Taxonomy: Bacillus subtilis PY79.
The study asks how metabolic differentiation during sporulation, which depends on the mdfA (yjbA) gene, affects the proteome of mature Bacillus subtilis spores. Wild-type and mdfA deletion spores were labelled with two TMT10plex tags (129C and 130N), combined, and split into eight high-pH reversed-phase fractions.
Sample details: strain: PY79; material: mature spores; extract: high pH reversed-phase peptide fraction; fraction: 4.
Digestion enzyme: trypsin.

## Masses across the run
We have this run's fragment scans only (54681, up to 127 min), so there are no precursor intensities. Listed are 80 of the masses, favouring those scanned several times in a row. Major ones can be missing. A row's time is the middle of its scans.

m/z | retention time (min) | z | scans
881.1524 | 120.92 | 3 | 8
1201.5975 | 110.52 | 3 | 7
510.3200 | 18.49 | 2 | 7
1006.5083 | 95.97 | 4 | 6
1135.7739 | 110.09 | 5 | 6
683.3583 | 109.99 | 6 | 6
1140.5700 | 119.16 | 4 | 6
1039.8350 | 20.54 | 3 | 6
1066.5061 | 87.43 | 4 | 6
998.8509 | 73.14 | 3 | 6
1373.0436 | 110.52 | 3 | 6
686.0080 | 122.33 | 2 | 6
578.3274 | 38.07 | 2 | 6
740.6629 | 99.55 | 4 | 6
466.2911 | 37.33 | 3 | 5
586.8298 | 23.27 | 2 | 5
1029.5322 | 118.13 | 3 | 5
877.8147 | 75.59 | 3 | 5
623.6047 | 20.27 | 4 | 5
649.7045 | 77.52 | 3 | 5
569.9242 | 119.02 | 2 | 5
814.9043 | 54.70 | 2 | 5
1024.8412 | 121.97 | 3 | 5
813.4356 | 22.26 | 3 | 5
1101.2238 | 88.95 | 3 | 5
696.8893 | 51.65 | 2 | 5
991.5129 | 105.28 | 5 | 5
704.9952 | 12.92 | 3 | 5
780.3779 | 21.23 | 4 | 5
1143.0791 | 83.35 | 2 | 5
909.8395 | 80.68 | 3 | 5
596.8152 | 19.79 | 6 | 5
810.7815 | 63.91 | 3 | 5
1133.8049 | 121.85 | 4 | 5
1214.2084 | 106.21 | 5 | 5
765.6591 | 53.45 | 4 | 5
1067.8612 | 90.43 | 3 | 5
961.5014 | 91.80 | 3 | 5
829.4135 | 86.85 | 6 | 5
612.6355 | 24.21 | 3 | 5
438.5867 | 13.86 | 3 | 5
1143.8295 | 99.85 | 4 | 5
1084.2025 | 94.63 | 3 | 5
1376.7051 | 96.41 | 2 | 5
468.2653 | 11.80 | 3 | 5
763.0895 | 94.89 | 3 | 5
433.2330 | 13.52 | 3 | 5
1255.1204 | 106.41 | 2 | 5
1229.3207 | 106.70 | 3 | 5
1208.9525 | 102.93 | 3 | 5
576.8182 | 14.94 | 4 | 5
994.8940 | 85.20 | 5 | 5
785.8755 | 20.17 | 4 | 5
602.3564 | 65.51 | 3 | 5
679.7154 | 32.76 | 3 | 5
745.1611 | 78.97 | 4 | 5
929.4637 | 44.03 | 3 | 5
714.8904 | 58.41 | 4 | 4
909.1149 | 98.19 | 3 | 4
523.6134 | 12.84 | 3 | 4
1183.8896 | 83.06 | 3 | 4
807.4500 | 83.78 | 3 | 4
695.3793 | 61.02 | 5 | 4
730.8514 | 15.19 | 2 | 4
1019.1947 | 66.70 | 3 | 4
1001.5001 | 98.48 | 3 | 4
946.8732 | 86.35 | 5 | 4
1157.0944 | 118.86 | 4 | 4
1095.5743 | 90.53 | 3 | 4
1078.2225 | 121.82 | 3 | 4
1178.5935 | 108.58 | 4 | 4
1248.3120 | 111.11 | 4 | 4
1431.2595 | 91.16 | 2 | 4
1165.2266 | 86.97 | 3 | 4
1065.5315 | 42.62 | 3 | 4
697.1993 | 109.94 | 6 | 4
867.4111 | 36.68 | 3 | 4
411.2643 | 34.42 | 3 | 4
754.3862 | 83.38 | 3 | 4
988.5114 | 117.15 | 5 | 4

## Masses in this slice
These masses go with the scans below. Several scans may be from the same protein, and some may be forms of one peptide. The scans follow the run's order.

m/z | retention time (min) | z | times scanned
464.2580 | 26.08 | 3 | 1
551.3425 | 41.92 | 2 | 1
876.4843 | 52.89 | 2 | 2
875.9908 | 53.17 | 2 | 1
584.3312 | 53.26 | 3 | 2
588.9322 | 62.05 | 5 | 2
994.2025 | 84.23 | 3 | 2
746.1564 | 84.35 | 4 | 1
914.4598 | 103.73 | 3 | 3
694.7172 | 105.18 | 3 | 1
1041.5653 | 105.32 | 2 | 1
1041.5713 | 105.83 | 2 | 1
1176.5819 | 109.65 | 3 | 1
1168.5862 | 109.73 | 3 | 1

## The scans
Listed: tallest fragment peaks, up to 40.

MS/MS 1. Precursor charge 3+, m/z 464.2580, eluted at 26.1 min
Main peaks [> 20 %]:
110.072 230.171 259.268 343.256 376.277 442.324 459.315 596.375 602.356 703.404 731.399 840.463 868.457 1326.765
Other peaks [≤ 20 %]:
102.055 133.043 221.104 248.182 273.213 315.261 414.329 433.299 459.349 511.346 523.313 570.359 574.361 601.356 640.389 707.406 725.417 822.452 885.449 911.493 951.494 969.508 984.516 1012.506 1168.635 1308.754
Plausible peptides:
* (tmt)-LVC(cam)EHM(ox)K(tmt) [99%]
Source protein: CTP synthase (pyrG, P13242)
Annotated peaks: 102.055 [immonium E] | 110.072 [immonium H] | 133.043 [immonium C(cam)] | 230.171 [whole tag] | 315.261 [a1] | 343.256 [b1] | 376.277 [y1] | 414.329 [a2] | 442.324 [b2] | 459.315 [y2-CH4SO] | 523.313 [y2] | 574.361 [a3] | 596.375 [y3-CH4SO] | 602.356 [b3] | 703.404 [a4] | 725.417 [y4-CH4SO] | 731.399 [b4] | 840.463 [a5] | 868.457 [b5] | 885.449 [y5-CH4SO] | 951.494 [b6-CH4SO] | 984.516 [y6-CH4SO]

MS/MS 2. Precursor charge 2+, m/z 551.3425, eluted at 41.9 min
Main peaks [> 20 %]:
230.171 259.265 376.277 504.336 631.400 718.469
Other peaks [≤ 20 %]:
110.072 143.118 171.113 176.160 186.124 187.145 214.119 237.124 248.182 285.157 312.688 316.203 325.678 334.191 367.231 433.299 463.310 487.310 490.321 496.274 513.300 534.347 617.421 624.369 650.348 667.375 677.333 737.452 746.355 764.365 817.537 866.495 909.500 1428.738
Plausible peptides:
* GLNVTIQK(tmt) [99%]
Source protein: CTP synthase (pyrG, P13242)
Annotated peaks: 143.118 [a2] | 171.113 [b2] | 230.171 [whole tag] | 285.157 [b3] | 376.277 [y1] | 487.310 [y2-NH3] | 504.336 [y2] | 617.421 [y3] | 718.469 [y4] | 817.537 [y5]

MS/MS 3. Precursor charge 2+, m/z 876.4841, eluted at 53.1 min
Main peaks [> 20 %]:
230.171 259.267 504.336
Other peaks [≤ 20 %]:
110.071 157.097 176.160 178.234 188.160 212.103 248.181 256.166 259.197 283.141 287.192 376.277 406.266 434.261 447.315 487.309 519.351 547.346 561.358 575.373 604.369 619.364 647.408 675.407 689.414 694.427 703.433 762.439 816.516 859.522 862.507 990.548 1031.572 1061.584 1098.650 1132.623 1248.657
Plausible peptides:
* (tmt)-GFIGASVEAAN(deam)QK(tmt) as its M+1 isotope [90%]
Source protein: CTP synthase (pyrG, P13242)
Annotated peaks: 230.171 [whole tag] | 259.197 [a1] | 287.192 [b1] | 376.277 [y1] | 406.266 [a2] | 434.261 [b2] | 487.309 [y2-NH3] | 504.336 [y2] | 519.351 [a3] | 547.346 [b3] | 604.369 [b4] | 619.364 [y3] | 647.408 [a5] | 675.407 [b5] | 762.439 [b6] | 990.548 [b8] | 1061.584 [b9] | 1132.623 [b10]

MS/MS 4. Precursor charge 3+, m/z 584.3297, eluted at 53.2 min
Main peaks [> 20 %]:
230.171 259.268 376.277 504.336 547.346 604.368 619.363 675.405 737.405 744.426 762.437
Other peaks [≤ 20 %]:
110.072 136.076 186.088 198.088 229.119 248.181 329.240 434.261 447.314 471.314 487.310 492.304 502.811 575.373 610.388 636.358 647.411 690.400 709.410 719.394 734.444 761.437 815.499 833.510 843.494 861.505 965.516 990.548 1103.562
Plausible peptides:
* (tmt)-GFIGASVEAAN(deam)QK(tmt) [99%]
Source protein: CTP synthase (pyrG, P13242)
Annotated peaks: 229.119 [int VE] | 230.171 [whole tag] | 376.277 [y1] | 434.261 [b2] | 487.310 [y2-NH3] | 504.336 [y2] | 547.346 [b3] | 604.368 [b4] | 619.363 [y3] | 647.411 [a5] | 675.405 [b5] | 690.400 [y4] | 734.444 [a6] | 744.426 [b6-H2O] | 761.437 [y5] | 762.437 [b6] | 833.510 [a7] | 843.494 [b7-H2O] | 861.505 [b7] | 990.548 [b8]

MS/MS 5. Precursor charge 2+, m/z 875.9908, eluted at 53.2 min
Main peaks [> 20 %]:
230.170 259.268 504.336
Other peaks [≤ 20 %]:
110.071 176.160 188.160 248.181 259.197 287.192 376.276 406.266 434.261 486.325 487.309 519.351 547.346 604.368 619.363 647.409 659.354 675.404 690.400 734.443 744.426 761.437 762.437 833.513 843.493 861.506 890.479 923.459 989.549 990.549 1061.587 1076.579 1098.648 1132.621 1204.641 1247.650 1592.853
Same neutral mass as scan 4, in a different charge state and at about the same time. Shared peaks include that scan's b6, b7, b8, y1, y2, y3, y4 and y5.
Plausible peptides:
* (tmt)-GFIGASVEAAN(deam)QK(tmt) [99%]
Source protein: CTP synthase (pyrG, P13242)
Annotated peaks: 230.170 [whole tag] | 259.197 [a1] | 287.192 [b1] | 376.276 [y1] | 406.266 [a2] | 434.261 [b2] | 486.325 [y2-H2O] | 487.309 [y2-NH3] | 504.336 [y2] | 519.351 [a3] | 547.346 [b3] | 604.368 [b4] | 619.363 [y3] | 647.409 [a5] | 675.404 [b5] | 690.400 [y4] | 734.443 [a6] | 744.426 [b6-H2O] | 761.437 [y5] | 762.437 [b6] | 833.513 [a7] | 843.493 [b7-H2O] | 861.506 [b7] | 890.479 [y6] | 989.549 [y7] | 990.549 [b8] | 1061.587 [b9] | 1076.579 [y8] | 1132.621 [b10] | 1204.641 [y10] | 1247.650 [b11]

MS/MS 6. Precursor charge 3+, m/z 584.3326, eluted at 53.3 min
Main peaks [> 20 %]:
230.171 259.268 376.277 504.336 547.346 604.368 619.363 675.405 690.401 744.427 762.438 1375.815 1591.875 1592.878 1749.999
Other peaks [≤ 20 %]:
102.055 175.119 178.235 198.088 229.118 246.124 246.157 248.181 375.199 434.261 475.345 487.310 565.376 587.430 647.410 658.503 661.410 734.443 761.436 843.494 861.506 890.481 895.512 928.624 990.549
Same precursor as scan 4 and at about the same time. The peaks in common include that scan's b6, b7, b8, y1, y2, y3, y4 and y5.
Plausible peptides:
* (tmt)-GFIGASVEAAN(deam)QK(tmt) [99%]
Source protein: CTP synthase (pyrG, P13242)
Annotated peaks: 102.055 [immonium E] | 229.118 [int VE] | 230.171 [whole tag] | 376.277 [y1] | 434.261 [b2] | 487.310 [y2-NH3] | 504.336 [y2] | 547.346 [b3] | 604.368 [b4] | 619.363 [y3] | 647.410 [a5] | 675.405 [b5] | 690.401 [y4] | 734.443 [a6] | 744.427 [b6-H2O] | 761.436 [y5] | 762.438 [b6] | 843.494 [b7-H2O] | 861.506 [b7] | 890.481 [y6] | 990.549 [b8]

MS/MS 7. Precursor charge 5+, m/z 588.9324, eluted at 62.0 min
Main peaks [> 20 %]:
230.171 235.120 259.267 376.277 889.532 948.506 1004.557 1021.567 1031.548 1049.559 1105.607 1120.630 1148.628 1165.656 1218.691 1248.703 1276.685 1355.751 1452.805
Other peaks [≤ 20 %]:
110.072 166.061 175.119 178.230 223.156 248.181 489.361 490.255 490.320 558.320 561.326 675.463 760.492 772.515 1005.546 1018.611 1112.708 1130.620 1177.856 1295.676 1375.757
Plausible peptides:
* (tmt)-RGDYLGGTVQVIPHITN(deam)ELK(tmt)DR [99%]
Source protein: CTP synthase (pyrG, P13242)
Annotated peaks: 110.072 [immonium H] | 175.119 [y1] | 230.171 [whole tag] | 235.120 [int PH] | 558.320 [b3] | 760.492 [y4] | 889.532 [y5] | 948.506 [b7] | 1004.557 [y6] | 1021.567 [a8] | 1031.548 [b8-H2O] | 1049.559 [b8] | 1105.607 [y7] | 1120.630 [a9] | 1130.620 [b9-H2O] | 1148.628 [b9] | 1218.691 [y8] | 1276.685 [b10] | 1355.751 [y9] | 1375.757 [b11] | 1452.805 [y10]

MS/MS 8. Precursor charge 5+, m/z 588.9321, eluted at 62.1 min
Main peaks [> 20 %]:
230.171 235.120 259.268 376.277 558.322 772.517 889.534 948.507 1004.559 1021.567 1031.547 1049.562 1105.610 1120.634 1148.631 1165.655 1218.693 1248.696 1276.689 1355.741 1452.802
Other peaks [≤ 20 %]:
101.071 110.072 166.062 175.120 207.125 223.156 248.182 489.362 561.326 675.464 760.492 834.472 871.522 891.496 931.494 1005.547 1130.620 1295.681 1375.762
The same precursor as scan 7 and at about the same time. Shared peaks include scan 7's y1, y4, y5, y6, y7, y8, y9 and y10.
Plausible peptides:
* (tmt)-RGDYLGGTVQVIPHITN(deam)ELK(tmt)DR [99%]
Source protein: CTP synthase (pyrG, P13242)
Annotated peaks: 101.071 [immonium Q] | 110.072 [immonium H] | 175.120 [y1] | 207.125 [int PH-CO] | 230.171 [whole tag] | 235.120 [int PH] | 558.322 [b3] | 760.492 [y4] | 834.472 [b5] | 871.522 [y5-H2O] | 889.534 [y5] | 891.496 [b6] | 931.494 [b7-NH3] | 948.507 [b7] | 1004.559 [y6] | 1021.567 [a8] | 1031.547 [b8-H2O] | 1049.562 [b8] | 1105.610 [y7] | 1120.634 [a9] | 1130.620 [b9-H2O] | 1148.631 [b9] | 1218.693 [y8] | 1248.696 [a10] | 1276.689 [b10] | 1355.741 [y9] | 1375.762 [b11] | 1452.802 [y10]

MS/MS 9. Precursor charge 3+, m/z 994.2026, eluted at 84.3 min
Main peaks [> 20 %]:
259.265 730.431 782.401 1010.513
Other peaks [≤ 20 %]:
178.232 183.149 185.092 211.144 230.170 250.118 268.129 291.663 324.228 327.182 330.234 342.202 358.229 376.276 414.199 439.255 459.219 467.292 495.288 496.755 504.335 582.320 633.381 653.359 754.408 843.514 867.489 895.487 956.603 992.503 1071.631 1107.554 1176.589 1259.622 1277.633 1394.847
Plausible peptides:
* (tmt)-GAHSAEIDPSTQYPIIDLLPEQK(tmt) [99%]
Source protein: CTP synthase (pyrG, P13242)
Annotated peaks: 183.149 [int PI-CO] | 185.092 [int PS] | 211.144 [int PI] | 230.170 [whole tag] | 291.663 [b4²⁺] | 324.228 [int PII] | 327.182 [b5²⁺] | 330.234 [a2] | 342.202 [int IID] | 358.229 [b2] | 376.276 [y1] | 414.199 [int PSTQ] | 439.255 [int PIID] | 467.292 [a3] | 495.288 [b3] | 496.755 [b8-H2O²⁺] | 504.335 [y2] | 582.320 [b4] | 633.381 [y3] | 653.359 [b5] | 730.431 [y4] | 754.408 [a6] | 782.401 [b6] | 843.514 [y5] | 867.489 [a7] | 895.487 [b7] | 956.603 [y6] | 992.503 [b8-H2O] | 1010.513 [b8] | 1071.631 [y7] | 1107.554 [b9] | 1176.589 [b10-H2O] | 1277.633 [b11-H2O] | 1394.847 [y10]

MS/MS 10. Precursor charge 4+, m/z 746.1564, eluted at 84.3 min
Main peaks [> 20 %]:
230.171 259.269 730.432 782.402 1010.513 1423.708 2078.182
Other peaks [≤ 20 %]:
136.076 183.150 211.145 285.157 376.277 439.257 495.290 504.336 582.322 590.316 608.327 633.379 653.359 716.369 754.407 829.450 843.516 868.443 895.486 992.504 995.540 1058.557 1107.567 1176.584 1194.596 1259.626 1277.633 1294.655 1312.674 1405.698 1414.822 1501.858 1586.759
Plausible peptides:
* (tmt)-GAHSAEIDPSTQYPIIDLLPEQK(tmt) as its M+1 isotope [99%]
Source protein: CTP synthase (pyrG, P13242)
Annotated peaks: 136.076 [immonium Y] | 183.150 [int PI-CO] | 211.145 [int PI] | 230.171 [whole tag] | 376.277 [y1] | 439.257 [int PIID] | 495.290 [b3] | 504.336 [y2] | 582.322 [b4] | 633.379 [y3] | 653.359 [b5] | 730.432 [y4] | 754.407 [a6] | 782.402 [b6] | 843.516 [y5] | 895.486 [b7] | 992.504 [b8-H2O] | 1010.513 [b8] | 1107.567 [b9] | 1176.584 [b10-H2O] | 1194.596 [b10] | 1277.633 [b11-H2O] | 1294.655 [b22-NH3²⁺] | 1405.698 [b12-H2O] | 1423.708 [b12] | 1586.759 [b13]

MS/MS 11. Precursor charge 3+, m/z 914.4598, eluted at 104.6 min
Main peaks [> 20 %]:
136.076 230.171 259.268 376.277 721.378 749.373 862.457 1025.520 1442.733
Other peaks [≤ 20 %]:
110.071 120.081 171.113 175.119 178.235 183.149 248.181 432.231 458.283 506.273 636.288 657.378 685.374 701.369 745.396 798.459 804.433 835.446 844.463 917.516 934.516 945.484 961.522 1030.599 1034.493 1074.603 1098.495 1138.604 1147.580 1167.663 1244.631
Plausible peptides:
* (tmt)-ENN(deam)IPFLGIC(cam)LGM(ox)QVASIEYAR [20%]
* (tmt)-EN(deam)NIPFLGIC(cam)LGM(ox)QVASIEYAR [15%]
The fragments leave the site open.
Source protein: CTP synthase (pyrG, P13242), if the peptide is right
Annotated peaks, assuming the first: 120.081 [immonium F] | 136.076 [immonium Y] | 175.119 [y1] | 230.171 [whole tag] | 701.369 [b4] | 945.484 [b6]

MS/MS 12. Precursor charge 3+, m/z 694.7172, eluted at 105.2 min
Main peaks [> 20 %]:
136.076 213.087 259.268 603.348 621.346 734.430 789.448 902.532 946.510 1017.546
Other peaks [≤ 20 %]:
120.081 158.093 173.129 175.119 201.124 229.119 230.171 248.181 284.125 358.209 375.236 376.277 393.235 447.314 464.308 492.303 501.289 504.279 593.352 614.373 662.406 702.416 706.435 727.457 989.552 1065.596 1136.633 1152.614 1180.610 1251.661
Plausible peptides:
* (tmt)-YVELPDAYISVVESLR [99%]
Source protein: CTP synthase (pyrG, P13242)
Annotated peaks: 136.076 [immonium Y] | 158.093 [y1-NH3] | 173.129 [int IS-CO] | 175.119 [y1] | 201.124 [int IS] | 213.087 [int PD] | 229.119 [int VE] | 230.171 [whole tag] | 284.125 [int PDA] | 358.209 [y3-NH3] | 375.236 [y3] | 393.235 [b1] | 464.308 [a2] | 492.303 [b2] | 504.279 [y4] | 593.352 [a3] | 603.348 [y5] | 621.346 [b3] | 702.416 [y6] | 706.435 [a4] | 734.430 [b4] | 789.448 [y7] | 902.532 [y8] | 946.510 [b6] | 989.552 [a7] | 1017.546 [b7] | 1065.596 [y9] | 1136.633 [y10] | 1152.614 [a8] | 1180.610 [b8] | 1251.661 [y11]

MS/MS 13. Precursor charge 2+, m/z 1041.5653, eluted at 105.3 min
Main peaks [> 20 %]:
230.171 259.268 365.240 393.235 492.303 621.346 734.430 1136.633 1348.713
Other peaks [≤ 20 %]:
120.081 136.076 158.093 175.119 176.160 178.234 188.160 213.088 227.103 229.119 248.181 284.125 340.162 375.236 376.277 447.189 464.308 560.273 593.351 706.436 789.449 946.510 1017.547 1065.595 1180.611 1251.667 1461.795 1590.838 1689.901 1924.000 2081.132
The same neutral mass as scan 12, at another charge and at about the same time. Shared peaks include scan 12's b7, b8, y1, y3, y7, y9, y10 and y11.
Plausible peptides:
* (tmt)-YVELPDAYISVVESLR [99%]
Source protein: CTP synthase (pyrG, P13242)
Annotated peaks: 136.076 [immonium Y] | 158.093 [y1-NH3] | 175.119 [y1] | 213.088 [int PD] | 229.119 [int VE] | 230.171 [whole tag] | 284.125 [int PDA] | 365.240 [a1] | 375.236 [y3] | 393.235 [b1] | 447.189 [int PDAY] | 464.308 [a2] | 492.303 [b2] | 560.273 [int PDAYI] | 593.351 [a3] | 621.346 [b3] | 706.436 [a4] | 734.430 [b4] | 789.449 [y7] | 946.510 [b6] | 1017.547 [b7] | 1065.595 [y9] | 1136.633 [y10] | 1180.611 [b8] | 1251.667 [y11] | 1348.713 [y12] | 1461.795 [y13] | 1590.838 [y14] | 1689.901 [y15]

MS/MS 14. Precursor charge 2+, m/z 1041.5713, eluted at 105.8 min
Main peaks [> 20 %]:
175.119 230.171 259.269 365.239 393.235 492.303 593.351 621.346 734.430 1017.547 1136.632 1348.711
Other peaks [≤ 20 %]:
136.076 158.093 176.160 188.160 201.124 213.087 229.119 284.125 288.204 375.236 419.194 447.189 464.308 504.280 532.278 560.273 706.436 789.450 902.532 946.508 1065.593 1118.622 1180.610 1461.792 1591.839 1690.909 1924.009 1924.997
The same neutral mass as scan 12, at another charge. Recurring here: that scan's b8, y1, y3, y4, y7, y8, y9 and y10.
Plausible peptides:
* (tmt)-YVELPDAYISVVESLR [99%]
Source protein: CTP synthase (pyrG, P13242)
Annotated peaks: 136.076 [immonium Y] | 158.093 [y1-NH3] | 175.119 [y1] | 201.124 [int IS] | 213.087 [int PD] | 229.119 [int VE] | 230.171 [whole tag] | 284.125 [int PDA] | 288.204 [y2] | 365.239 [a1] | 375.236 [y3] | 393.235 [b1] | 447.189 [int PDAY] | 464.308 [a2] | 492.303 [b2] | 504.280 [y4] | 560.273 [int PDAYI] | 593.351 [a3] | 621.346 [b3] | 706.436 [a4] | 734.430 [b4] | 789.450 [y7] | 902.532 [y8] | 946.508 [b6] | 1017.547 [b7] | 1065.593 [y9] | 1118.622 [y10-H2O] | 1136.632 [y10] | 1180.610 [b8] | 1348.711 [y12] | 1461.792 [y13]

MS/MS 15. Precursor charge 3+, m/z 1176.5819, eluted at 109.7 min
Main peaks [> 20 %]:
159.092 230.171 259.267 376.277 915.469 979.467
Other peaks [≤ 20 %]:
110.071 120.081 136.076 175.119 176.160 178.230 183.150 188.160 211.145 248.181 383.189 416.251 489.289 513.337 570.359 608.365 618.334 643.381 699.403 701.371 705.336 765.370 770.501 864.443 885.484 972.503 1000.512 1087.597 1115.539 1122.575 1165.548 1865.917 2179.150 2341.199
Plausible peptides:
* (tmt)-WINAEEVTENNIAELTSGTDGIIVPGGFGDR + an aluminium ion in place of three protons (+23.958 Da) (site open) [40%]
Source protein: CTP synthase (pyrG, P13242), if the peptide is right
Annotated peaks: 120.081 [immonium F] | 159.092 [immonium W] | 175.119 [y1] | 230.171 [whole tag] | 416.251 [b1] | 643.381 [b3] | 705.336 [y7] | 972.503 [b6] | 1087.597 [y11]

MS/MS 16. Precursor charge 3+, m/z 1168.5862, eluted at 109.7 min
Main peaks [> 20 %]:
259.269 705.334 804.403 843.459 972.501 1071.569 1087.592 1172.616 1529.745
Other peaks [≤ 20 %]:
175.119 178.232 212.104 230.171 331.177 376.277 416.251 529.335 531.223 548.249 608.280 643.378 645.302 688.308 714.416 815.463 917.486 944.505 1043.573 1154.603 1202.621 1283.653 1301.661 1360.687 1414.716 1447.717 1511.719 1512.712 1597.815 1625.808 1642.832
Plausible peptides:
* (tmt)-WINAEEVTENNIAELTSGTDGIIVPGGFGDR [99%]
Source protein: CTP synthase (pyrG, P13242)
Annotated peaks: 175.119 [y1] | 212.104 [int PGG] | 230.171 [whole tag] | 416.251 [b1] | 529.335 [b2] | 531.223 [int PGGFGD] | 608.280 [y6] | 643.378 [b3] | 688.308 [y7-NH3] | 705.334 [y7] | 714.416 [b4] | 804.403 [y8] | 815.463 [a5] | 843.459 [b5] | 917.486 [y9] | 944.505 [a6] | 972.501 [b6] | 1043.573 [a7] | 1071.569 [b7] | 1087.592 [y11] | 1154.603 [b8-H2O] | 1172.616 [b8] | 1202.621 [y12] | 1283.653 [b9-H2O] | 1301.661 [b9] | 1360.687 [y14] | 1447.717 [y15] | 1512.712 [b11-NH3] | 1529.745 [b11] | 1625.808 [b12-NH3] | 1642.832 [b12]

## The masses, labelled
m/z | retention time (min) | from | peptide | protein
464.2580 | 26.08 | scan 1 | (tmt)-LVC(cam)EHM(ox)K(tmt) | pyrG
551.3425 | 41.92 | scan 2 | GLNVTIQK(tmt) | pyrG
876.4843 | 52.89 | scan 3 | (tmt)-GFIGASVEAAN(deam)QK(tmt) as its M+1 isotope | pyrG
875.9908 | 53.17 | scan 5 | (tmt)-GFIGASVEAAN(deam)QK(tmt) | pyrG
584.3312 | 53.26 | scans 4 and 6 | (tmt)-GFIGASVEAAN(deam)QK(tmt) | pyrG
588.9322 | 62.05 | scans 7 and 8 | (tmt)-RGDYLGGTVQVIPHITN(deam)ELK(tmt)DR | pyrG
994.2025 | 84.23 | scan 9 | (tmt)-GAHSAEIDPSTQYPIIDLLPEQK(tmt) | pyrG
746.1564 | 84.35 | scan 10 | (tmt)-GAHSAEIDPSTQYPIIDLLPEQK(tmt) as its M+1 isotope | pyrG
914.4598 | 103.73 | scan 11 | (tmt)-ENN(deam)IPFLGIC(cam)LGM(ox)QVASIEYAR (only a guess) | pyrG, if the peptide is right
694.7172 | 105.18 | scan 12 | (tmt)-YVELPDAYISVVESLR | pyrG
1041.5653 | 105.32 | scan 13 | (tmt)-YVELPDAYISVVESLR | pyrG
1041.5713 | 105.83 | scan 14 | (tmt)-YVELPDAYISVVESLR | pyrG
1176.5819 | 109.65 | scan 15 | (tmt)-WINAEEVTENNIAELTSGTDGIIVPGGFGDR plus an aluminium ion in place of three protons (+23.958 Da), site not determined (only a guess) | pyrG, if the peptide is right
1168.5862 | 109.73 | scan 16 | (tmt)-WINAEEVTENNIAELTSGTDGIIVPGGFGDR | pyrG

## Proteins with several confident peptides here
- Scans 1, 2, 3, 4, 5, 6, 7, 8, 9, 10, 12, 13, 14 and 16: 7 peptides of CTP synthase (pyrG, P13242). These scans cover residues 32-39, 104-125, 260-266, 299-314, 328-358, 400-422 and 523-535 of its 535 residues. Scans 11 and 15 may belong here too.